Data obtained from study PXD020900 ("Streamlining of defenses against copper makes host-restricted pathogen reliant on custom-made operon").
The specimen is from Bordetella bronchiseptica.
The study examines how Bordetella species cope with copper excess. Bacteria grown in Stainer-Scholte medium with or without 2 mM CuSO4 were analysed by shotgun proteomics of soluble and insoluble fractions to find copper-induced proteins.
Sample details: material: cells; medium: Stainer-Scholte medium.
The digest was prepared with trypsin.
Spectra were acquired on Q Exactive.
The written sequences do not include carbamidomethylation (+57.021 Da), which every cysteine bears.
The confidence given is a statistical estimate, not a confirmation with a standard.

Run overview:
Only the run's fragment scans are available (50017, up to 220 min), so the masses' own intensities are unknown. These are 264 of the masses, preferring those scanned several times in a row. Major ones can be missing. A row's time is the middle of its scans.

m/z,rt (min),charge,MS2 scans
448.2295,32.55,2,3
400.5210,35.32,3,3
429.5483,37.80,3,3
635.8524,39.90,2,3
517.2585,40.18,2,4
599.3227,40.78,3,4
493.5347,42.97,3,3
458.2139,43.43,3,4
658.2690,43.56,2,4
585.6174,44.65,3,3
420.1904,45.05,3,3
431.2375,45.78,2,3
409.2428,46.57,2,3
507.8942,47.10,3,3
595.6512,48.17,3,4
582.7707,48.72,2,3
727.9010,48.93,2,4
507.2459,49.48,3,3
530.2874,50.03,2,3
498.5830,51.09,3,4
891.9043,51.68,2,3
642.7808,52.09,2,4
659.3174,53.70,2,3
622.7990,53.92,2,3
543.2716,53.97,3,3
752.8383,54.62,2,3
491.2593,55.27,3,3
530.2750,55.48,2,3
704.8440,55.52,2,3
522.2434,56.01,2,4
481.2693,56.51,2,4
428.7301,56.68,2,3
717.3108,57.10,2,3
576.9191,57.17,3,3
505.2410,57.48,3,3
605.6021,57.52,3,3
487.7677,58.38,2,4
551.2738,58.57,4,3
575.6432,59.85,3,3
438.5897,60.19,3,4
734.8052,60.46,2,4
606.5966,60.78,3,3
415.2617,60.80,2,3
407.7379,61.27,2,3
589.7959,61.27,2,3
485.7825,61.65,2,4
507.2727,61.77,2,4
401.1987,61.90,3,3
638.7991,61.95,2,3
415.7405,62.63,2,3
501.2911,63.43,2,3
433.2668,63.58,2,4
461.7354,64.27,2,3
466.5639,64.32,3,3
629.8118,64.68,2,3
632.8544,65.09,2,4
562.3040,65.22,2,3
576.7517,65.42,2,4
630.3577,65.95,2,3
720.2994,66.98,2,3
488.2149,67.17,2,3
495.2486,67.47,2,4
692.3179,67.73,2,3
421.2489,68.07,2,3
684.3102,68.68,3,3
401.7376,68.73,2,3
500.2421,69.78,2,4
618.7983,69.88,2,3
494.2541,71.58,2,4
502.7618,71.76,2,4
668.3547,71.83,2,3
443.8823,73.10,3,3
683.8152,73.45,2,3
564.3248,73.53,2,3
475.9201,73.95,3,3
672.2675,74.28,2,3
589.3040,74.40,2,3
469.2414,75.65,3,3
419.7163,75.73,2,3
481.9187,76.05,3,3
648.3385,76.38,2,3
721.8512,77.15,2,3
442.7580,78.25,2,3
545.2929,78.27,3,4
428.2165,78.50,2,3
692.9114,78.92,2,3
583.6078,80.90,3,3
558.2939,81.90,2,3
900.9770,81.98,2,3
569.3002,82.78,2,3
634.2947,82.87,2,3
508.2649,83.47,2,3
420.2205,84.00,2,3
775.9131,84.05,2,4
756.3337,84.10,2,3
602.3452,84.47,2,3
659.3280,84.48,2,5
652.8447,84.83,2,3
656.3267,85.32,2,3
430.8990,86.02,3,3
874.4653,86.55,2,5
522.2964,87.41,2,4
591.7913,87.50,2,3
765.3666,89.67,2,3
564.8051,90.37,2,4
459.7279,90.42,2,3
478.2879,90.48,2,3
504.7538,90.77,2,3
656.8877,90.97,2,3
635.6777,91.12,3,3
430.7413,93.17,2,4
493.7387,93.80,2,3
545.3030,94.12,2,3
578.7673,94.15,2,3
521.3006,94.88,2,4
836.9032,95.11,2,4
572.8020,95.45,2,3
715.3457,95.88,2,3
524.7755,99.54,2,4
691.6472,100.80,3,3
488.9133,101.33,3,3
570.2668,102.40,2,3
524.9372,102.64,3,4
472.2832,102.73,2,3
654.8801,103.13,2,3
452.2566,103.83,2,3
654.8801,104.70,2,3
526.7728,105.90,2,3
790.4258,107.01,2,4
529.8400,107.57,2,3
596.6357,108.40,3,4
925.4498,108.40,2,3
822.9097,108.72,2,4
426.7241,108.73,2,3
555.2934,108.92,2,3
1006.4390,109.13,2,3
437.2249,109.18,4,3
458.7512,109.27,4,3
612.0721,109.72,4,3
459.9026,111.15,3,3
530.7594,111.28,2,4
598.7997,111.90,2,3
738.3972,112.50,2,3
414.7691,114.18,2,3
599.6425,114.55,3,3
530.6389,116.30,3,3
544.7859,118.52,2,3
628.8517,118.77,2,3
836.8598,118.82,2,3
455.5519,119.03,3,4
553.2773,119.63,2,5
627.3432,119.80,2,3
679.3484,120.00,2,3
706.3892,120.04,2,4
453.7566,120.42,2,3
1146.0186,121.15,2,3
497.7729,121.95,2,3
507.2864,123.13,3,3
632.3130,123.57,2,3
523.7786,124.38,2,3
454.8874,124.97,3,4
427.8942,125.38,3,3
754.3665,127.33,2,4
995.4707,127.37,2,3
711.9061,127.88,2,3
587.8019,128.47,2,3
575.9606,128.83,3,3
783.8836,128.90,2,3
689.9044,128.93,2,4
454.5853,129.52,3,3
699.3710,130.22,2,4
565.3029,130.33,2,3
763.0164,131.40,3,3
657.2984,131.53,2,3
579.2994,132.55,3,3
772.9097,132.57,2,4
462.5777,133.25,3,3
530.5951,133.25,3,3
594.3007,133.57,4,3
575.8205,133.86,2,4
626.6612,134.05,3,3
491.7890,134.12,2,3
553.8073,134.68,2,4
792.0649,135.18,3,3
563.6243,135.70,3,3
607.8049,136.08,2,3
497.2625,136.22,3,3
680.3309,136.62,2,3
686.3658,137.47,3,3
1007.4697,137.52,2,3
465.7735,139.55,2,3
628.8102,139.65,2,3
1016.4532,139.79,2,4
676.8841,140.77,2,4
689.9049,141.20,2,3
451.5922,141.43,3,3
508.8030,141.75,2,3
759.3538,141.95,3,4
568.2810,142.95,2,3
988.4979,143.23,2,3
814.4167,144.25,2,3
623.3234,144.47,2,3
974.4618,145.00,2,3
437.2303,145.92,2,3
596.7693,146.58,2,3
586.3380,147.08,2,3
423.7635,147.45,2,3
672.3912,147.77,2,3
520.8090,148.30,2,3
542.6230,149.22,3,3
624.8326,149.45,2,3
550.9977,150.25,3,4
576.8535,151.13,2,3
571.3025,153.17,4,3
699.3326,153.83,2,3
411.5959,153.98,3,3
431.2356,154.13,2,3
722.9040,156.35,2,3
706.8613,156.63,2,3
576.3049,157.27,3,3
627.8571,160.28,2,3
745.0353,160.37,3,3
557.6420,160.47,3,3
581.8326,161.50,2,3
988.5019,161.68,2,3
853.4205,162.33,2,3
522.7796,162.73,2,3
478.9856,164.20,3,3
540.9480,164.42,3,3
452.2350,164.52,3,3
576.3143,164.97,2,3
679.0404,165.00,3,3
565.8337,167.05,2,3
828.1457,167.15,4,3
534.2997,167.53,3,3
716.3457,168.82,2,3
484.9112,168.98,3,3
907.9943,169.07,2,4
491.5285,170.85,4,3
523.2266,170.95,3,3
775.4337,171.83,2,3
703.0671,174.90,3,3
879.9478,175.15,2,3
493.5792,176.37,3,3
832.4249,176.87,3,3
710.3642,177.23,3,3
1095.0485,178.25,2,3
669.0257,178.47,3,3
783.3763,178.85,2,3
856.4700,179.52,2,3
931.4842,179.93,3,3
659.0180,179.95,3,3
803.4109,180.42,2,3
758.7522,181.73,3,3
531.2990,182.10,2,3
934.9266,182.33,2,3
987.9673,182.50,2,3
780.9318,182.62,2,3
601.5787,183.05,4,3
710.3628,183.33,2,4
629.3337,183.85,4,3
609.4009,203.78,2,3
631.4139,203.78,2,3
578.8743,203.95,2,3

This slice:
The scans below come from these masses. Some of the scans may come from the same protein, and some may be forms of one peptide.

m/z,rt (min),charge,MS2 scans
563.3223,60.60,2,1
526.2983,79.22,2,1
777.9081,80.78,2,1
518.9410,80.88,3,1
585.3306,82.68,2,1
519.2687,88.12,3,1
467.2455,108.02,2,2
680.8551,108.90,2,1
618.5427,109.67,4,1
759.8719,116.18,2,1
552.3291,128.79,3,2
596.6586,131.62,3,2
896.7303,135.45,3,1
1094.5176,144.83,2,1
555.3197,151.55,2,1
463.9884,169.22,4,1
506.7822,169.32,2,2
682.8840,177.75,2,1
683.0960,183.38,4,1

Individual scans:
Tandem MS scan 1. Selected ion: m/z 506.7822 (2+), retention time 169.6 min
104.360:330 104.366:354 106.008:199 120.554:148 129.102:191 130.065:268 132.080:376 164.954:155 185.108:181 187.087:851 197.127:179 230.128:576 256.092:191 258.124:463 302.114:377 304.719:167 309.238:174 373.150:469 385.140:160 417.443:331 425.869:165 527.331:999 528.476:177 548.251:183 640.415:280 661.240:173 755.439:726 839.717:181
Suggested sequence: AWDLPVVGR - fairly confident, 90%
From: Saccharopine dehydrogenase (L490_3943, A0ABR4RAM7)
Fragment matches:
104.360 330 ?
104.366 354 ?
106.008 199 ?
120.554 148 ?
129.102 191 ?
130.065 268 ?
132.080 376 ?
164.954 155 ?
185.108 181 ?
187.087 851 ?
197.127 179 ?
230.128 576 a2
256.092 191 ?
258.124 463 b2
302.114 377 ?
304.719 167 ?
309.238 174 ?
373.150 469 b3
385.140 160 ?
417.443 331 ?
425.869 165 ?
527.331 999 y5
528.476 177 ?
548.251 183 ?
640.415 280 y6
661.240 173 ?
755.439 726 y7
839.717 181 ?

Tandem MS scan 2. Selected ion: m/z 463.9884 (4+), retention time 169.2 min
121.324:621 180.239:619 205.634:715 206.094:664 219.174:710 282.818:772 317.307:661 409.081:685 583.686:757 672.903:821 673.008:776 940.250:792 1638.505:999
Suggested sequence: DDYDIFADLAGRLGRR - tentative, 45%
From: S/N-oxide reductase, molybdopterin guanine dinucleotide-dependent (L490_1327, A0ABR4R849), if the peptide is right
Fragment matches:
121.324 621 ?
180.239 619 ?
205.634 715 ?
206.094 664 ?
219.174 710 ?
282.818 772 ?
317.307 661 ?
409.081 685 ?
583.686 757 ?
672.903 821 y12^2+
673.008 776 ?
940.250 792 ?
1638.505 999 ?

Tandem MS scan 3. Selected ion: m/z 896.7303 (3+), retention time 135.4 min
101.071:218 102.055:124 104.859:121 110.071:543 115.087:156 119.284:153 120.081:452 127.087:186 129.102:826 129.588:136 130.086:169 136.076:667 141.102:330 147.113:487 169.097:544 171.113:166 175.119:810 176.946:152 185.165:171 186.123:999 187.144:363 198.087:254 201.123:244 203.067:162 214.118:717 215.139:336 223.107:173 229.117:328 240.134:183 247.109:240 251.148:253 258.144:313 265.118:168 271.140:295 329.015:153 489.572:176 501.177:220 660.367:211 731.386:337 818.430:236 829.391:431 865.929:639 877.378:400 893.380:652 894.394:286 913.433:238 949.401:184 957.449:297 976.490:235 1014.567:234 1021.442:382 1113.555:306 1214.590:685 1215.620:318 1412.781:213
Suggested sequence: none found

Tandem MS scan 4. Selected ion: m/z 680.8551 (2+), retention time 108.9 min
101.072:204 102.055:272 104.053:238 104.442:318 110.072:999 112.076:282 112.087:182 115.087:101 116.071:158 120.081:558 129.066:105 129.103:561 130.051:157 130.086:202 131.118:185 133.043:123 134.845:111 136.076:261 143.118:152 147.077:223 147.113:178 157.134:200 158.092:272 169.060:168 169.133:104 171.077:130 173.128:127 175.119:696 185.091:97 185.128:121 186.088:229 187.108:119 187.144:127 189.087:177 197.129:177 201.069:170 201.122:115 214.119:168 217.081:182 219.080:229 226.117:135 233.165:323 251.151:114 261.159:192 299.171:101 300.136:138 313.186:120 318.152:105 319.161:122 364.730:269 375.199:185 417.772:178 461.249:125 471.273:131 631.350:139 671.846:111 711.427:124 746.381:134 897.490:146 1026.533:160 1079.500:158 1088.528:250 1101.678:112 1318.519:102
Suggested sequence: no confident match

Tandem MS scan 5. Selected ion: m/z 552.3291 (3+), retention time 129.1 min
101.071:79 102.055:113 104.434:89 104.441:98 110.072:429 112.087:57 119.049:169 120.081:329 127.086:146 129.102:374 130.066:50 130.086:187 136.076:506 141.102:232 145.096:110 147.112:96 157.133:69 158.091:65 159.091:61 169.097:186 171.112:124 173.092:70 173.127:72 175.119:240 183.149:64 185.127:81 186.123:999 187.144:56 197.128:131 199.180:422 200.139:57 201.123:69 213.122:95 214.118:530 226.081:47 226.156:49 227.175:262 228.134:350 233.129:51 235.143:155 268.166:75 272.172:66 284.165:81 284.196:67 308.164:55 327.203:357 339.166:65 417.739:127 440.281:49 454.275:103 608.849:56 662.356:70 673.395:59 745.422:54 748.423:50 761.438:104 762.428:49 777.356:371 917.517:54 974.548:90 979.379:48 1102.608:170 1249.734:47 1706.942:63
Suggested sequence: NVLIIGAGGVAHVVAHK - confident, 99%
From: Saccharopine dehydrogenase (L490_3943, A0ABR4RAM7)
Fragment matches:
101.071 79 ?
102.055 113 ?
104.434 89 ?
104.441 98 ?
110.072 429 H immonium
112.087 57 ?
119.049 169 ?
120.081 329 ?
127.086 146 ?
129.102 374 y1-18
130.066 50 ?
130.086 187 y1-17
136.076 506 ?
141.102 232 ?
145.096 110 ?
147.112 96 y1
157.133 69 ?
158.091 65 ?
159.091 61 ?
169.097 186 ?
171.112 124 ?
173.092 70 ?
173.127 72 ?
175.119 240 ?
183.149 64 ?
185.127 81 ?
186.123 999 a2
187.144 56 ?
197.128 131 ?
199.180 422 ?
200.139 57 ?
201.123 69 ?
213.122 95 ?
214.118 530 b2
226.081 47 ?
226.156 49 ?
227.175 262 ?
228.134 350 internal-GVA
233.129 51 ?
235.143 155 ?
268.166 75 ?
272.172 66 ?
284.165 81 ?
284.196 67 internal-IIG
308.164 55 ?
327.203 357 b3
339.166 65 ?
417.739 127 ?
440.281 49 b4
454.275 103 y4
608.849 56 ?
662.356 70 ?
673.395 59 ?
745.422 54 ?
748.423 50 ?
761.438 104 y7
762.428 49 ?
777.356 371 ?
917.517 54 ?
974.548 90 y10
979.379 48 ?
1102.608 170 y12
1249.734 47 ?
1706.942 63 ?

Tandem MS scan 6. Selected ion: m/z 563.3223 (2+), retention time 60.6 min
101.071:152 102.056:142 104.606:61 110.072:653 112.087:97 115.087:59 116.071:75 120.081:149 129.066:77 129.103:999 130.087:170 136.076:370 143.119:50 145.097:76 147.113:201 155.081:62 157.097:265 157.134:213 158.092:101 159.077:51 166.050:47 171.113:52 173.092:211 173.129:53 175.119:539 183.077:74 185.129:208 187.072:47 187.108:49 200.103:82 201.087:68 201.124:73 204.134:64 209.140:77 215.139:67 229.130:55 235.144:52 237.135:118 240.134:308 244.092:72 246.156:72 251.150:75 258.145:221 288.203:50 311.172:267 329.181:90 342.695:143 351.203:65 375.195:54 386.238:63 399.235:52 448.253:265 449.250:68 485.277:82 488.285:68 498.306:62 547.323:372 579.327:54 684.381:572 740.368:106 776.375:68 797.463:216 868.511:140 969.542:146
Suggested sequence: GVTALHVTTAR - confident, 99%
From: Coenzyme A biosynthesis bifunctional protein CoaBC (dfp, A0A0H3LMN9)
Fragment matches:
101.071 152 ?
102.056 142 ?
104.606 61 ?
110.072 653 H immonium
112.087 97 R-17 immonium
115.087 59 ?
116.071 75 ?
120.081 149 ?
129.066 77 ?
129.103 999 a2
130.087 170 ?
136.076 370 ?
143.119 50 ?
145.097 76 internal-TA-28
147.113 201 ?
155.081 62 internal-TA-18
157.097 265 b2
157.134 213 internal-AL-28
158.092 101 y1-17
159.077 51 ?
166.050 47 ?
171.113 52 ?
173.092 211 internal-TA
173.129 53 internal-VT-28
175.119 539 y1
183.077 74 ?
185.129 208 internal-AL
187.072 47 ?
187.108 49 ?
200.103 82 ?
201.087 68 ?
201.124 73 internal-VT
204.134 64 ?
209.140 77 internal-HV-28
215.139 67 ?
229.130 55 y2-17
235.144 52 ?
237.135 118 internal-HV
240.134 308 b3-18
244.092 72 ?
246.156 72 y2
251.150 75 internal-LH
258.145 221 b3
288.203 50 ?
311.172 267 b4-18
329.181 90 b4
342.695 143 y6^2+
351.203 65 ?
375.195 54 ?
386.238 63 ?
399.235 52 y7^2+
448.253 265 y4
449.250 68 ?
485.277 82 y9^2+
488.285 68 ?
498.306 62 ?
547.323 372 y5
579.327 54 b6
684.381 572 y6
740.368 106 ?
776.375 68 ?
797.463 216 y7
868.511 140 y8
969.542 146 y9

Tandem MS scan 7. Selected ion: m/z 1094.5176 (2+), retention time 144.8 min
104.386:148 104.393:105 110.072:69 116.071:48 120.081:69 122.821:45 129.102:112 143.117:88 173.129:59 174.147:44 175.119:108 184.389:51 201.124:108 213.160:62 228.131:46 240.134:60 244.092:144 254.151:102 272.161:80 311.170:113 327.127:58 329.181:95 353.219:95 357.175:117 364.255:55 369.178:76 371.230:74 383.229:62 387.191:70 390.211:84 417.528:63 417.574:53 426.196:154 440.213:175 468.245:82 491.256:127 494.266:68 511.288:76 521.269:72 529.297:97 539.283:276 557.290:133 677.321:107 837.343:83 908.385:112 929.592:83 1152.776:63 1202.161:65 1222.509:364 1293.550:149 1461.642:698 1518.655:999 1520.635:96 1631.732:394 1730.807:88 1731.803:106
Suggested sequence: ADGITVLGPAAGEQACGETGTGR - confident, 99%
From: Coenzyme A biosynthesis bifunctional protein CoaBC (dfp, A0A0H3LMN9)
Fragment matches:
104.386 148 ?
104.393 105 ?
110.072 69 ?
116.071 48 ?
120.081 69 ?
122.821 45 ?
129.102 112 ?
143.117 88 ?
173.129 59 internal-TV-28
174.147 44 ?
175.119 108 y1
184.389 51 ?
201.124 108 internal-TV
213.160 62 internal-VL
228.131 46 ?
240.134 60 internal-PAA
244.092 144 b3
254.151 102 internal-GIT-18
272.161 80 internal-GIT
311.170 113 ?
327.127 58 ?
329.181 95 a4
353.219 95 ?
357.175 117 b4
364.255 55 ?
369.178 76 ?
371.230 74 internal-GITV
383.229 62 ?
387.191 70 ?
390.211 84 y4
417.528 63 ?
417.574 53 ?
426.196 154 internal-PAAGE
440.213 175 b5-18
468.245 82 ?
491.256 127 y5
494.266 68 ?
511.288 76 ?
521.269 72 ?
529.297 97 a6
539.283 276 b6-18
557.290 133 b6
677.321 107 y7
837.343 83 y8
908.385 112 y9
929.592 83 ?
1152.776 63 ?
1202.161 65 ?
1222.509 364 y12
1293.550 149 y13
1461.642 698 y15
1518.655 999 y16
1520.635 96 ?
1631.732 394 y17
1730.807 88 y18
1731.803 106 y18 isotope

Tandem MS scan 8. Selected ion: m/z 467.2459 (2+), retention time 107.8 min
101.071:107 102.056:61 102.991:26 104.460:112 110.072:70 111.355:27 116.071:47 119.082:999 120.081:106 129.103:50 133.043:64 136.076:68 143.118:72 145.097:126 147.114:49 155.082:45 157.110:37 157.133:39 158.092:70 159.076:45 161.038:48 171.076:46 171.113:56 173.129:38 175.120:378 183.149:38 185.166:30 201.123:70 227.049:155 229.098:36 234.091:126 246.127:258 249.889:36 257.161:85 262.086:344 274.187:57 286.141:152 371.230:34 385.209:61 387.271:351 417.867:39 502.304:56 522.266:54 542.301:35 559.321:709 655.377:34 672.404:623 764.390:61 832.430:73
Suggested sequence: TCIGDLVR - confident, 99%
From: Saccharopine dehydrogenase (L490_3943, A0ABR4RAM7)
Fragment matches:
101.071 107 ?
102.056 61 ?
102.991 26 ?
104.460 112 ?
110.072 70 ?
111.355 27 ?
116.071 47 ?
119.082 999 ?
120.081 106 ?
129.103 50 ?
133.043 64 C(cam) immonium
136.076 68 ?
143.118 72 internal-IG-28
145.097 126 ?
147.114 49 ?
155.082 45 ?
157.110 37 y1-18
157.133 39 ?
158.092 70 y1-17
159.076 45 ?
161.038 48 ?
171.076 46 ?
171.113 56 internal-IG
173.129 38 ?
175.120 378 y1
183.149 38 ?
185.166 30 ?
201.123 70 ?
227.049 155 ?
229.098 36 ?
234.091 126 a2
246.127 258 ?
249.889 36 ?
257.161 85 y2-17
262.086 344 b2
274.187 57 y2
286.141 152 internal-IGD
371.230 34 ?
385.209 61 internal-GDLV
387.271 351 y3
417.867 39 ?
502.304 56 y4
522.266 54 ?
542.301 35 y5-17
559.321 709 y5
655.377 34 y6-17
672.404 623 y6
764.390 61 ?
832.430 73 y7

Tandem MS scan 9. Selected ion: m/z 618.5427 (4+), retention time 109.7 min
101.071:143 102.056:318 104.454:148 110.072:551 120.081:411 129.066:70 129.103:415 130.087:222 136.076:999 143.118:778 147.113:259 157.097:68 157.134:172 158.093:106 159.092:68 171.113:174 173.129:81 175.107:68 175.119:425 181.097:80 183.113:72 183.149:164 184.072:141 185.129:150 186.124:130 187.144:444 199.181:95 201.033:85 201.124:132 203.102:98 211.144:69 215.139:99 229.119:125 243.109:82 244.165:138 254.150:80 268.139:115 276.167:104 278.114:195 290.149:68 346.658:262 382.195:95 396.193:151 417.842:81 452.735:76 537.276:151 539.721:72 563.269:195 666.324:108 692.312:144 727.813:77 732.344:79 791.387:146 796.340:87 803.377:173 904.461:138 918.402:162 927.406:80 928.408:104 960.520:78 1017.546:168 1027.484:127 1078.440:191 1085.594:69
Suggested sequence: DGRPHEVLIYNVCDHEQAYR - confident, 99%
From: Saccharopine dehydrogenase (L490_3943, A0ABR4RAM7)
Fragment matches:
101.071 143 Q immonium
102.056 318 E immonium
104.454 148 ?
110.072 551 H immonium
120.081 411 ?
129.066 70 ?
129.103 415 ?
130.087 222 ?
136.076 999 Y immonium
143.118 778 ?
147.113 259 ?
157.097 68 ?
157.134 172 ?
158.093 106 y1-17
159.092 68 ?
171.113 174 ?
173.129 81 ?
175.107 68 ?
175.119 425 y1
181.097 80 ?
183.113 72 ?
183.149 164 ?
184.072 141 ?
185.129 150 ?
186.124 130 ?
187.144 444 ?
199.181 95 ?
201.033 85 ?
201.124 132 ?
203.102 98 ?
211.144 69 ?
215.139 99 ?
229.119 125 ?
243.109 82 ?
244.165 138 ?
254.150 80 ?
268.139 115 ?
276.167 104 ?
278.114 195 ?
290.149 68 ?
346.658 262 b6^2+
382.195 95 ?
396.193 151 b7^2+
417.842 81 ?
452.735 76 b8^2+
537.276 151 y4
539.721 72 y8^2+
563.269 195 b5
666.324 108 y5
692.312 144 b6
727.813 77 y11^2+
732.344 79 ?
791.387 146 b7
796.340 87 ?
803.377 173 y6
904.461 138 b8
918.402 162 y7
927.406 80 ?
928.408 104 ?
960.520 78 ?
1017.546 168 b9
1027.484 127 ?
1078.440 191 y8
1085.594 69 ?

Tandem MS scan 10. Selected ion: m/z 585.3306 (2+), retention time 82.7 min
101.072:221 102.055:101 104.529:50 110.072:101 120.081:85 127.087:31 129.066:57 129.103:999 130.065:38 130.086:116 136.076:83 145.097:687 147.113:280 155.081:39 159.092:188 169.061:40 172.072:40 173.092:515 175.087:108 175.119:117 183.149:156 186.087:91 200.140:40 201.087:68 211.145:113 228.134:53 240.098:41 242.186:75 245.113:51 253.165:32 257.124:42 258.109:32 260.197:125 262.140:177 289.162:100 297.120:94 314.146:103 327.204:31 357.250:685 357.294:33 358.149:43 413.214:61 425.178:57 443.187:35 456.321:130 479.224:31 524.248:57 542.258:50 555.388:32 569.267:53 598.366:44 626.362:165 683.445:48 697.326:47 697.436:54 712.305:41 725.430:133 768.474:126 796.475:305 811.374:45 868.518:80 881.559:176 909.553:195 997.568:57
Suggested sequence: TAEGQQVVPLK - confident, 99%
From: Saccharopine dehydrogenase (L490_3943, A0ABR4RAM7)
Fragment matches:
101.072 221 Q immonium
102.055 101 E immonium
104.529 50 ?
110.072 101 ?
120.081 85 ?
127.087 31 ?
129.066 57 ?
129.103 999 y1-18
130.065 38 ?
130.086 116 y1-17
136.076 83 ?
145.097 687 a2
147.113 280 y1
155.081 39 b2-18
159.092 188 ?
169.061 40 ?
172.072 40 ?
173.092 515 b2
175.087 108 ?
175.119 117 ?
183.149 156 ?
186.087 91 ?
200.140 40 ?
201.087 68 ?
211.145 113 ?
228.134 53 ?
240.098 41 internal-AEG-18
242.186 75 y2-18
245.113 51 ?
253.165 32 ?
257.124 42 ?
258.109 32 internal-AEG
260.197 125 y2
262.140 177 ?
289.162 100 ?
297.120 94 ?
314.146 103 internal-GQQ
327.204 31 internal-QVV
357.250 685 y3
357.294 33 ?
358.149 43 ?
413.214 61 internal-GQQV
425.178 57 ?
443.187 35 internal-EGQQ
456.321 130 y4
479.224 31 ?
524.248 57 ?
542.258 50 ?
555.388 32 y5
569.267 53 ?
598.366 44 ?
626.362 165 ?
683.445 48 y6
697.326 47 ?
697.436 54 ?
712.305 41 ?
725.430 133 ?
768.474 126 ?
796.475 305 ?
811.374 45 ?
868.518 80 y8
881.559 176 ?
909.553 195 ?
997.568 57 y9

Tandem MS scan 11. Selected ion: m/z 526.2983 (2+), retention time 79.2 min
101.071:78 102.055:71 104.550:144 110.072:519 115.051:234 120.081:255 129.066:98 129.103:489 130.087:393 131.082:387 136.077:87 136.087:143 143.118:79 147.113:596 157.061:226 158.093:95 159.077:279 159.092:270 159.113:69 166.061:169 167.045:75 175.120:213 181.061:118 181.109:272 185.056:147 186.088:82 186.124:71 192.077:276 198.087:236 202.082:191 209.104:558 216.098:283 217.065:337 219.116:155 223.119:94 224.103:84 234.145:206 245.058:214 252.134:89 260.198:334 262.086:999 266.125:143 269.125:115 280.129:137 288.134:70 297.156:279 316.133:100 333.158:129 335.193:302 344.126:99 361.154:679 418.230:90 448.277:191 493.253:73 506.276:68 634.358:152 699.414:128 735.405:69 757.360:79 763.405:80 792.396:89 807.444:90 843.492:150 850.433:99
Suggested sequence: AHGLNALDIK - confident, 99%
From: Saccharopine dehydrogenase (L490_3943, A0ABR4RAM7)
Fragment matches:
101.071 78 ?
102.055 71 ?
104.550 144 ?
110.072 519 H immonium
115.051 234 ?
120.081 255 ?
129.066 98 ?
129.103 489 y1-18
130.087 393 y1-17
131.082 387 ?
136.077 87 ?
136.087 143 ?
143.118 79 ?
147.113 596 y1
157.061 226 ?
158.093 95 ?
159.077 279 ?
159.092 270 ?
159.113 69 ?
166.061 169 ?
167.045 75 ?
175.120 213 ?
181.061 118 ?
181.109 272 a2
185.056 147 ?
186.088 82 ?
186.124 71 ?
192.077 276 ?
198.087 236 ?
202.082 191 ?
209.104 558 b2
216.098 283 ?
217.065 337 ?
219.116 155 ?
223.119 94 ?
224.103 84 ?
234.145 206 ?
245.058 214 ?
252.134 89 ?
260.198 334 y2
262.086 999 ?
266.125 143 b3
269.125 115 ?
280.129 137 ?
288.134 70 ?
297.156 279 ?
316.133 100 ?
333.158 129 ?
335.193 302 ?
344.126 99 ?
361.154 679 ?
418.230 90 ?
448.277 191 ?
493.253 73 b5
506.276 68 ?
634.358 152 ?
699.414 128 ?
735.405 69 ?
757.360 79 ?
763.405 80 ?
792.396 89 b8
807.444 90 ?
843.492 150 y8
850.433 99 ?

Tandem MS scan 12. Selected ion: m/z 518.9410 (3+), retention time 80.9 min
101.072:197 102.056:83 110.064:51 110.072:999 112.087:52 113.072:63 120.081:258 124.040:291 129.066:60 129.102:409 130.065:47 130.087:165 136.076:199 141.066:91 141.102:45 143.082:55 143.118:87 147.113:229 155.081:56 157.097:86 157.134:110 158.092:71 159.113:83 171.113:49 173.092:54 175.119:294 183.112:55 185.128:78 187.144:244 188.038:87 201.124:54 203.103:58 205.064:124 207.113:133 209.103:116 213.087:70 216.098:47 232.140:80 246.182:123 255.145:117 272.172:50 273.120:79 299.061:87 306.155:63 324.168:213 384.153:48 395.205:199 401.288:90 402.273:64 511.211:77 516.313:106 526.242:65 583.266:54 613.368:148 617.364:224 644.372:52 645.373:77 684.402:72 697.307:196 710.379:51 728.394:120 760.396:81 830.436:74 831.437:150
Suggested sequence: SVHAMGNLQTNGVVK - confident, 99%
From: Saccharopine dehydrogenase (L490_3943, A0ABR4RAM7)
Fragment matches:
101.072 197 Q immonium
102.056 83 ?
110.064 51 ?
110.072 999 H immonium
112.087 52 ?
113.072 63 ?
120.081 258 ?
124.040 291 ?
129.066 60 ?
129.102 409 y1-18
130.065 47 ?
130.087 165 y1-17
136.076 199 ?
141.066 91 ?
141.102 45 ?
143.082 55 ?
143.118 87 ?
147.113 229 y1
155.081 56 ?
157.097 86 ?
157.134 110 ?
158.092 71 ?
159.113 83 a2
171.113 49 ?
173.092 54 ?
175.119 294 ?
183.112 55 ?
185.128 78 ?
187.144 244 ?
188.038 87 ?
201.124 54 ?
203.103 58 ?
205.064 124 ?
207.113 133 ?
209.103 116 ?
213.087 70 ?
216.098 47 ?
232.140 80 ?
246.182 123 y2
255.145 117 ?
272.172 50 ?
273.120 79 internal-TNG
299.061 87 ?
306.155 63 b3-18
324.168 213 b3
384.153 48 ?
395.205 199 b4
401.288 90 ?
402.273 64 y4
511.211 77 ?
516.313 106 y5
526.242 65 b5
583.266 54 b6
613.368 148 ?
617.364 224 y6
644.372 52 ?
645.373 77 ?
684.402 72 ?
697.307 196 b7
710.379 51 ?
728.394 120 y7-17
760.396 81 ?
830.436 74 ?
831.437 150 ?

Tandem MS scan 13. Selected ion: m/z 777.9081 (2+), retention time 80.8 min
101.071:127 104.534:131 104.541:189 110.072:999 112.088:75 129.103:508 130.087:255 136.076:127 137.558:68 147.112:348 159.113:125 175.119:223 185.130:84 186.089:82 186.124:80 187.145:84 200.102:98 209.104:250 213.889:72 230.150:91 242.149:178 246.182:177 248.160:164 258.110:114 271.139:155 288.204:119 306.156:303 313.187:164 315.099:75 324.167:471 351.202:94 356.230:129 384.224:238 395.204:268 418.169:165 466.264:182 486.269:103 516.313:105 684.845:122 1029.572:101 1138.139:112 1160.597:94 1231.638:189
The same neutral mass as scan 12, at another charge and at about the same time. The peaks in common include that scan's b3, b4, y1, y2 and y5.
Suggested sequence: SVHAMGNLQTNGVVK - confident, 99%
From: Saccharopine dehydrogenase (L490_3943, A0ABR4RAM7)
Fragment matches:
101.071 127 Q immonium
104.534 131 ?
104.541 189 ?
110.072 999 H immonium
112.088 75 ?
129.103 508 y1-18
130.087 255 y1-17
136.076 127 ?
137.558 68 ?
147.112 348 y1
159.113 125 a2
175.119 223 ?
185.130 84 ?
186.089 82 ?
186.124 80 ?
187.145 84 ?
200.102 98 ?
209.104 250 internal-HA
213.889 72 ?
230.150 91 ?
242.149 178 internal-LQ
246.182 177 y2
248.160 164 ?
258.110 114 ?
271.139 155 internal-NGV
288.204 119 ?
306.156 303 b3-18
313.187 164 ?
315.099 75 ?
324.167 471 b3
351.202 94 ?
356.230 129 ?
384.224 238 ?
395.204 268 b4
418.169 165 ?
466.264 182 ?
486.269 103 ?
516.313 105 y5
684.845 122 y13^2+
1029.572 101 y10
1138.139 112 ?
1160.597 94 y11
1231.638 189 y12

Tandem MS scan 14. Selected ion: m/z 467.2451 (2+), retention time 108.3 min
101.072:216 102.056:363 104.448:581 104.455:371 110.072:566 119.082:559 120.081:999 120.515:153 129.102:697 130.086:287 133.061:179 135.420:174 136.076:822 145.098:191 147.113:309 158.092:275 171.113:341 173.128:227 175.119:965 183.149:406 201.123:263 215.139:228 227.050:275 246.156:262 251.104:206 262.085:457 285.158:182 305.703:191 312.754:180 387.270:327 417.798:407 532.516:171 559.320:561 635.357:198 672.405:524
Same precursor as scan 8. Recurring here: scan 8's b2, y1, y3, y5 and y6.
Suggested sequence: TCIGDLVR - confident, 99%
From: Saccharopine dehydrogenase (L490_3943, A0ABR4RAM7)
Fragment matches:
101.072 216 ?
102.056 363 ?
104.448 581 ?
104.455 371 ?
110.072 566 ?
119.082 559 ?
120.081 999 ?
120.515 153 ?
129.102 697 ?
130.086 287 ?
133.061 179 ?
135.420 174 ?
136.076 822 ?
145.098 191 ?
147.113 309 ?
158.092 275 y1-17
171.113 341 ?
173.128 227 ?
175.119 965 y1
183.149 406 ?
201.123 263 ?
215.139 228 ?
227.050 275 ?
246.156 262 ?
251.104 206 ?
262.085 457 b2
285.158 182 ?
305.703 191 ?
312.754 180 ?
387.270 327 y3
417.798 407 ?
532.516 171 ?
559.320 561 y5
635.357 198 ?
672.405 524 y6

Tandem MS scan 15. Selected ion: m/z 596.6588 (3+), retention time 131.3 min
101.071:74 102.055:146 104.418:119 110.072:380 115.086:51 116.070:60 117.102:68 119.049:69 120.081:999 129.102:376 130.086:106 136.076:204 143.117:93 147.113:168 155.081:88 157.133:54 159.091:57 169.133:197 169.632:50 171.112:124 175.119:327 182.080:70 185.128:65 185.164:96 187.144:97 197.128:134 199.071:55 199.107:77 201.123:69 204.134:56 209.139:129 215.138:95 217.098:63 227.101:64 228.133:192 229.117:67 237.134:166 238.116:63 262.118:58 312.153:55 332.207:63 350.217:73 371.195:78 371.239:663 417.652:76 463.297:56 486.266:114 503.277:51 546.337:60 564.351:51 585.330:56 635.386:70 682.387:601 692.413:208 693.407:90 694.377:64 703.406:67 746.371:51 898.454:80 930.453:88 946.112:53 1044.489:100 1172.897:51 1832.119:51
Suggested sequence: HVLLTAGPTSEPVDPVR - confident, 99%
From: Coenzyme A biosynthesis bifunctional protein CoaBC (dfp, A0A0H3LMN9)
Fragment matches:
101.071 74 ?
102.055 146 E immonium
104.418 119 ?
110.072 380 H immonium
115.086 51 ?
116.070 60 ?
117.102 68 ?
119.049 69 ?
120.081 999 ?
129.102 376 ?
130.086 106 ?
136.076 204 ?
143.117 93 ?
147.113 168 ?
155.081 88 ?
157.133 54 ?
159.091 57 ?
169.133 197 ?
169.632 50 ?
171.112 124 ?
175.119 327 y1
182.080 70 ?
185.128 65 ?
185.164 96 ?
187.144 97 ?
197.128 134 ?
199.071 55 ?
199.107 77 ?
201.123 69 ?
204.134 56 ?
209.139 129 a2
215.138 95 ?
217.098 63 ?
227.101 64 ?
228.133 192 ?
229.117 67 ?
237.134 166 b2
238.116 63 ?
262.118 58 ?
312.153 55 internal-PVD
332.207 63 b3-18
350.217 73 b3
371.195 78 ?
371.239 663 y3
417.652 76 ?
463.297 56 b4
486.266 114 y4
503.277 51 ?
546.337 60 b5-18
564.351 51 b5
585.330 56 y5
635.386 70 b6
682.387 601 y6
692.413 208 b7
693.407 90 ?
694.377 64 ?
703.406 67 ?
746.371 51 ?
898.454 80 y8
930.453 88 ?
946.112 53 ?
1044.489 100 ?
1172.897 51 ?
1832.119 51 ?

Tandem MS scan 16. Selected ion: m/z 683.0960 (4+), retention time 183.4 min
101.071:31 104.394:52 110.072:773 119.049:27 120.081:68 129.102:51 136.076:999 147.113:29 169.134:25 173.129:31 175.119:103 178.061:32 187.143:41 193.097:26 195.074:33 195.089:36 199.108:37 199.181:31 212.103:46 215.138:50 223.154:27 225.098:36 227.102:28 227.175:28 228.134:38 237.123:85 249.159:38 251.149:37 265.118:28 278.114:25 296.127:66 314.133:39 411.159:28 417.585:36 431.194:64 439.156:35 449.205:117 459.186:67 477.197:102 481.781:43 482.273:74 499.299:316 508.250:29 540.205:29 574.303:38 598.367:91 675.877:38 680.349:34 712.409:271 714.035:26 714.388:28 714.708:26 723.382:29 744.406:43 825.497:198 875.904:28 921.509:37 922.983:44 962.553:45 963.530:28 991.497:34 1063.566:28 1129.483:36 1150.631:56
Suggested sequence: [Gln->pyro-Glu]-QTTYLTGHDEIHSLSTHLNVPNIR - confident, 99%
From: Saccharopine dehydrogenase (L490_3943, A0ABR4RAM7)
Fragment matches:
101.071 31 Q immonium
104.394 52 ?
110.072 773 H immonium
119.049 27 ?
120.081 68 ?
129.102 51 ?
136.076 999 Y immonium
147.113 29 ?
169.134 25 ?
173.129 31 ?
175.119 103 y1
178.061 32 ?
187.143 41 internal-LT-28
193.097 26 ?
195.074 33 b2-18
195.089 36 internal-GH
199.108 37 ?
199.181 31 ?
212.103 46 internal-PN
215.138 50 internal-LT
223.154 27 internal-IH-28
225.098 36 internal-HS
227.102 28 ?
227.175 28 ?
228.134 38 internal-LN
237.123 85 internal-TY-28
249.159 38 ?
251.149 37 internal-IH
265.118 28 internal-TY
278.114 25 ?
296.127 66 b3-18
314.133 39 b3
411.159 28 internal-TGHD
417.585 36 ?
431.194 64 ?
439.156 35 internal-GHDE
449.205 117 a4
459.186 67 b4-18
477.197 102 b4
481.781 43 y8^2+
482.273 74 y4-17
499.299 316 y4
508.250 29 ?
540.205 29 ?
574.303 38 ?
598.367 91 y5
675.877 38 y12^2+
680.349 34 y18^3+
712.409 271 y6
714.035 26 y19^3+
714.388 28 ?
714.708 26 ?
723.382 29 ?
744.406 43 y13^2+
825.497 198 y7
875.904 28 b16-17^2+
921.509 37 ?
922.983 44 y16^2+
962.553 45 y8
963.530 28 ?
991.497 34 ?
1063.566 28 ?
1129.483 36 b10
1150.631 56 y10

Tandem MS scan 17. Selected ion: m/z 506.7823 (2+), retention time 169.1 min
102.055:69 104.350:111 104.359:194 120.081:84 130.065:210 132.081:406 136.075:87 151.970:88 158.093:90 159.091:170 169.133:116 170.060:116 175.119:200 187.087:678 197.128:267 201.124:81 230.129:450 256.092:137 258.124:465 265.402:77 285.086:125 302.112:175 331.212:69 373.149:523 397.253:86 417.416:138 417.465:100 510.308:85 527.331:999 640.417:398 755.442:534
The same precursor as scan 1. The peaks in common include scan 1's b2, b3, y5, y6 and y7.
Suggested sequence: AWDLPVVGR - confident, 99%
From: Saccharopine dehydrogenase (L490_3943, A0ABR4RAM7)
Fragment matches:
102.055 69 ?
104.350 111 ?
104.359 194 ?
120.081 84 ?
130.065 210 ?
132.081 406 ?
136.075 87 ?
151.970 88 ?
158.093 90 y1-17
159.091 170 W immonium
169.133 116 internal-PV-28
170.060 116 ?
175.119 200 y1
187.087 678 ?
197.128 267 internal-PV
201.124 81 ?
230.129 450 a2
256.092 137 ?
258.124 465 b2
265.402 77 ?
285.086 125 ?
302.112 175 internal-WD
331.212 69 y3
373.149 523 b3
397.253 86 ?
417.416 138 ?
417.465 100 ?
510.308 85 y5-17
527.331 999 y5
640.417 398 y6
755.442 534 y7

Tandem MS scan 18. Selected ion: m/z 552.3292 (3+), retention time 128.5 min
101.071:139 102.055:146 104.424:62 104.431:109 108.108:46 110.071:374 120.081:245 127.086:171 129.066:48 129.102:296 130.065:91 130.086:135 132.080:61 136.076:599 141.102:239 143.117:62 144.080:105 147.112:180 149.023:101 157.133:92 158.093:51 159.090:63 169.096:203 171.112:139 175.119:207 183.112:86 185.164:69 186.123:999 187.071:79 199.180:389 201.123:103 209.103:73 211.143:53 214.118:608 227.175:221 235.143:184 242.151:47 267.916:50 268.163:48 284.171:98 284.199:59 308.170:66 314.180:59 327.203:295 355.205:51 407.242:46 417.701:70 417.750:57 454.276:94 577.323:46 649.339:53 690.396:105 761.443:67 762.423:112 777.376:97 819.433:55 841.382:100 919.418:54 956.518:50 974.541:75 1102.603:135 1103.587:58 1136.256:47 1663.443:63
Same precursor as scan 5. Shared peaks include that scan's b2, b3, y1, y4, y7, y10 and y12.
Suggested sequence: NVLIIGAGGVAHVVAHK - confident, 99%
From: Saccharopine dehydrogenase (L490_3943, A0ABR4RAM7)
Fragment matches:
101.071 139 ?
102.055 146 ?
104.424 62 ?
104.431 109 ?
108.108 46 ?
110.071 374 H immonium
120.081 245 ?
127.086 171 ?
129.066 48 ?
129.102 296 y1-18
130.065 91 ?
130.086 135 y1-17
132.080 61 ?
136.076 599 ?
141.102 239 ?
143.117 62 ?
144.080 105 ?
147.112 180 y1
149.023 101 ?
157.133 92 ?
158.093 51 ?
159.090 63 ?
169.096 203 ?
171.112 139 ?
175.119 207 ?
183.112 86 ?
185.164 69 ?
186.123 999 a2
187.071 79 ?
199.180 389 ?
201.123 103 ?
209.103 73 ?
211.143 53 ?
214.118 608 b2
227.175 221 ?
235.143 184 ?
242.151 47 internal-IGA
267.916 50 ?
268.163 48 ?
284.171 98 y2
284.199 59 ?
308.170 66 internal-VAH
314.180 59 ?
327.203 295 b3
355.205 51 y3
407.242 46 internal-VAHV
417.701 70 ?
417.750 57 ?
454.276 94 y4
577.323 46 ?
649.339 53 ?
690.396 105 y6
761.443 67 y7
762.423 112 ?
777.376 97 ?
819.433 55 ?
841.382 100 ?
919.418 54 ?
956.518 50 ?
974.541 75 y10
1102.603 135 y12
1103.587 58 ?
1136.256 47 ?
1663.443 63 ?

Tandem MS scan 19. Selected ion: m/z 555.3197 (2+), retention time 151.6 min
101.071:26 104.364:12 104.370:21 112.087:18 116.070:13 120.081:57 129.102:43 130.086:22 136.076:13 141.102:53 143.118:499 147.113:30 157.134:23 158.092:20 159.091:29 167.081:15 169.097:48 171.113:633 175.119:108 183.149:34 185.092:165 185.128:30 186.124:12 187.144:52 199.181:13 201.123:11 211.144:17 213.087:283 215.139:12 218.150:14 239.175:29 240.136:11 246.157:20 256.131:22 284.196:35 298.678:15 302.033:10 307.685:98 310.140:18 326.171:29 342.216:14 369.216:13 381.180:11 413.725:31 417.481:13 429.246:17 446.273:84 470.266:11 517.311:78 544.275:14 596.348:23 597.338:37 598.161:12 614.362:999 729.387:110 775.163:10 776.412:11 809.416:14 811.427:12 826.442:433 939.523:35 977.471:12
Suggested sequence: AVLPDPASLAR - confident, 99%
From: Saccharopine dehydrogenase (L490_3943, A0ABR4RAM7)
Fragment matches:
101.071 26 ?
104.364 12 ?
104.370 21 ?
112.087 18 R-17 immonium
116.070 13 ?
120.081 57 ?
129.102 43 ?
130.086 22 ?
136.076 13 ?
141.102 53 internal-PA-28
143.118 499 a2
147.113 30 ?
157.134 23 internal-LA-28
158.092 20 y1-17
159.091 29 ?
167.081 15 ?
169.097 48 internal-PA
171.113 633 b2
175.119 108 y1
183.149 34 internal-LP-28
185.092 165 internal-PD-28
185.128 30 internal-LA
186.124 12 ?
187.144 52 ?
199.181 13 ?
201.123 11 internal-SL
211.144 17 internal-LP
213.087 283 internal-PD
215.139 12 ?
218.150 14 ?
239.175 29 ?
240.136 11 ?
246.157 20 y2
256.131 22 internal-PAS
284.196 35 b3
298.678 15 y6-18^2+
302.033 10 ?
307.685 98 y6^2+
310.140 18 internal-PDP
326.171 29 internal-LPD
342.216 14 y3-17
369.216 13 internal-PASL
381.180 11 internal-PDPA
413.725 31 y8^2+
417.481 13 ?
429.246 17 y4-17
446.273 84 y4
470.266 11 y9^2+
517.311 78 y5
544.275 14 ?
596.348 23 y6-18
597.338 37 y6-17
598.161 12 ?
614.362 999 y6
729.387 110 y7
775.163 10 ?
776.412 11 ?
809.416 14 y8-17
811.427 12 ?
826.442 433 y8
939.523 35 y9
977.471 12 ?

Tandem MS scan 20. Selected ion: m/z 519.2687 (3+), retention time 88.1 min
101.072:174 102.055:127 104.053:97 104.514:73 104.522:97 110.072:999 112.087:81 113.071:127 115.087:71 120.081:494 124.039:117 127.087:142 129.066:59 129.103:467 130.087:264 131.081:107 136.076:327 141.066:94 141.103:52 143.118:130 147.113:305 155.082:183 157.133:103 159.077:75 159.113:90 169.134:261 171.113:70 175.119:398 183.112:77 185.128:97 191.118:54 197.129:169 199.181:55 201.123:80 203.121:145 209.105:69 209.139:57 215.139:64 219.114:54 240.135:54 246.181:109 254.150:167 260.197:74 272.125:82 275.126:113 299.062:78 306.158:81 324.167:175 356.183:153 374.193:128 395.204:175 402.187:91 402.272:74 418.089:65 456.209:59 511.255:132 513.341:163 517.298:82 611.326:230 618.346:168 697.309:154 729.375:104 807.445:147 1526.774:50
Against scan 13, the neutral mass is about 0.98 Da heavier. Recurring here: that scan's b3, b4, y1 and y2. Moved by the same mass: scan 13's y5 to 517.298.
Suggested sequence: SVHAMGNLQTN[Deamidated]GVVK - leaning, 80%
From: Saccharopine dehydrogenase (L490_3943, A0ABR4RAM7), if the peptide is right
Fragment matches:
101.072 174 Q immonium
102.055 127 ?
104.053 97 M immonium
104.514 73 ?
104.522 97 ?
110.072 999 H immonium
112.087 81 ?
113.071 127 ?
115.087 71 ?
120.081 494 ?
124.039 117 ?
127.087 142 ?
129.066 59 ?
129.103 467 y1-18
130.087 264 y1-17
131.081 107 ?
136.076 327 ?
141.066 94 ?
141.103 52 ?
143.118 130 ?
147.113 305 y1
155.082 183 ?
157.133 103 ?
159.077 75 ?
159.113 90 a2
169.134 261 ?
171.113 70 ?
175.119 398 ?
183.112 77 ?
185.128 97 ?
191.118 54 ?
197.129 169 ?
199.181 55 ?
201.123 80 ?
203.121 145 ?
209.105 69 ?
209.139 57 ?
215.139 64 ?
219.114 54 ?
240.135 54 ?
246.181 109 y2
254.150 167 ?
260.197 74 ?
272.125 82 internal-N[Deamidated]GV
275.126 113 ?
299.062 78 ?
306.158 81 b3-18
324.167 175 b3
356.183 153 ?
374.193 128 ?
395.204 175 b4
402.187 91 ?
402.272 74 y4
418.089 65 ?
456.209 59 ?
511.255 132 ?
513.341 163 ?
517.298 82 y5
611.326 230 ?
618.346 168 y6
697.309 154 b7
729.375 104 y7-17
807.445 147 ?
1526.774 50 ?

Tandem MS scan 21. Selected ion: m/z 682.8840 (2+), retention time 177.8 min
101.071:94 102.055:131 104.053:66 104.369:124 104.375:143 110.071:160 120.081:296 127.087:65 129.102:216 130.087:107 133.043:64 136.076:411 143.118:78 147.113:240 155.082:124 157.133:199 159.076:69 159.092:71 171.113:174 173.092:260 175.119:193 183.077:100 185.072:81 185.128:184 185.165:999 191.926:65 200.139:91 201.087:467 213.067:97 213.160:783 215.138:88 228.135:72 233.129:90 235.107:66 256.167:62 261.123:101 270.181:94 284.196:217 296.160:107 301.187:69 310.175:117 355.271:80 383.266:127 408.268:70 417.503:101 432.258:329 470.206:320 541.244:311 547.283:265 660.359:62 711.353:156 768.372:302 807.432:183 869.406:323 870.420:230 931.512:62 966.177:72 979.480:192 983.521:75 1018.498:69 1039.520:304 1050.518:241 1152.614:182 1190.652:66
Suggested sequence: IVLGLTGGIACYK - confident, 99%
From: Coenzyme A biosynthesis bifunctional protein CoaBC (dfp, A0A0H3LMN9)
Fragment matches:
101.071 94 ?
102.055 131 ?
104.053 66 ?
104.369 124 ?
104.375 143 ?
110.071 160 ?
120.081 296 ?
127.087 65 ?
129.102 216 y1-18
130.087 107 y1-17
133.043 64 C(cam) immonium
136.076 411 Y immonium
143.118 78 internal-LG-28
147.113 240 y1
155.082 124 ?
157.133 199 internal-IA-28
159.076 69 internal-TG
159.092 71 ?
171.113 174 internal-LG
173.092 260 ?
175.119 193 ?
183.077 100 ?
185.072 81 ?
185.128 184 internal-IA
185.165 999 a2
191.926 65 ?
200.139 91 ?
201.087 467 ?
213.067 97 ?
213.160 783 b2
215.138 88 internal-LT
228.135 72 internal-GGI
233.129 90 ?
235.107 66 ?
256.167 62 ?
261.123 101 ?
270.181 94 internal-VLG
284.196 217 internal-LGL
296.160 107 ?
301.187 69 ?
310.175 117 y2
355.271 80 a4
383.266 127 b4
408.268 70 ?
417.503 101 ?
432.258 329 ?
470.206 320 y3
541.244 311 y4
547.283 265 ?
660.359 62 ?
711.353 156 y6
768.372 302 y7
807.432 183 ?
869.406 323 y8
870.420 230 ?
931.512 62 ?
966.177 72 ?
979.480 192 ?
983.521 75 ?
1018.498 69 ?
1039.520 304 y10
1050.518 241 ?
1152.614 182 y11
1190.652 66 ?
Another precursor seems to contribute: EAIAGDFLDGLSR [z=2] - y1 at 175.119, b2 at 201.087, y4 at 432.258, y5 at 547.283, y7 at 807.432, y9 at 979.480, y10 at 1050.518

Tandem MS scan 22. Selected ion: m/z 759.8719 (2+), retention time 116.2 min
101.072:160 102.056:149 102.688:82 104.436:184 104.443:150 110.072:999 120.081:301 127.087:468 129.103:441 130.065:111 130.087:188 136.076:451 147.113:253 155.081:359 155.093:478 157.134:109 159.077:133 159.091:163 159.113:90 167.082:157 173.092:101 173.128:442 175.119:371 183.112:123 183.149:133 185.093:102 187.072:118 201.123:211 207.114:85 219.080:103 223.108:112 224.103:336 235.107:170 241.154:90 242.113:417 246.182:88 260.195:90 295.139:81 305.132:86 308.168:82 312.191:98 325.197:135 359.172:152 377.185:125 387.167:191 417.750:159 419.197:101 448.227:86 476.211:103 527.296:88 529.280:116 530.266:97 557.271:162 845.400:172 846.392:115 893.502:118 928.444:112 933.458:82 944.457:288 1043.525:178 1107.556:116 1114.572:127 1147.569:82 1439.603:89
Suggested sequence: unassigned

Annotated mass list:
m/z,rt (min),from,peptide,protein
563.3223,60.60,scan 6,GVTALHVTTAR,dfp
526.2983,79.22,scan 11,AHGLNALDIK,Saccharopine dehydrogenase (A0ABR4RAM7)
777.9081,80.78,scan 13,SVHAMGNLQTNGVVK,Saccharopine dehydrogenase (A0ABR4RAM7)
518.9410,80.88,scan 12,SVHAMGNLQTNGVVK,Saccharopine dehydrogenase (A0ABR4RAM7)
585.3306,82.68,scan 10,TAEGQQVVPLK,Saccharopine dehydrogenase (A0ABR4RAM7)
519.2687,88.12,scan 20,SVHAMGNLQTN[Deamidated]GVVK (uncertain),"Saccharopine dehydrogenase (A0ABR4RAM7), if the peptide is right"
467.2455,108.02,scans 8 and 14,TCIGDLVR,Saccharopine dehydrogenase (A0ABR4RAM7)
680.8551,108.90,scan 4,not assigned,-
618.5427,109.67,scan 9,DGRPHEVLIYNVCDHEQAYR,Saccharopine dehydrogenase (A0ABR4RAM7)
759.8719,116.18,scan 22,not assigned,-
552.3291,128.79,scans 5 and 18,NVLIIGAGGVAHVVAHK,Saccharopine dehydrogenase (A0ABR4RAM7)
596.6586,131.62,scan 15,HVLLTAGPTSEPVDPVR,dfp
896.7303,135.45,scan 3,not assigned,-
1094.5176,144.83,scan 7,ADGITVLGPAAGEQACGETGTGR,dfp
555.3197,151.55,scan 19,AVLPDPASLAR,Saccharopine dehydrogenase (A0ABR4RAM7)
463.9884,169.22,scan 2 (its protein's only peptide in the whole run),DDYDIFADLAGRLGRR (only a guess),"S/N-oxide reductase, molybdopterin guanine dinucleotide-dependent (A0ABR4R849), if the peptide is right (rests on one peptide)"
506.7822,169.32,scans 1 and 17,AWDLPVVGR,Saccharopine dehydrogenase (A0ABR4RAM7)
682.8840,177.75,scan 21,IVLGLTGGIACYK,dfp
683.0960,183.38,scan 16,[Gln->pyro-Glu]-QTTYLTGHDEIHSLSTHLNVPNIR,Saccharopine dehydrogenase (A0ABR4RAM7)

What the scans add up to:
- Scans 1, 5, 8, 9, 10, 11, 12, 13, 14, 16, 17, 18 and 19: 9 peptides of Saccharopine dehydrogenase (L490_3943, A0ABR4RAM7). These scans cover residues 4-20, 47-71, 224-256, 285-295, 299-309, 315-322 and 326-345 of its 421 residues. Scan 20 may belong here too.
- Scans 6, 7, 15 and 21: 4 peptides of Coenzyme A biosynthesis bifunctional protein CoaBC (dfp, A0A0H3LMN9). These scans cover residues 9-21, 144-166, 190-206 and 245-255 of its 402 residues.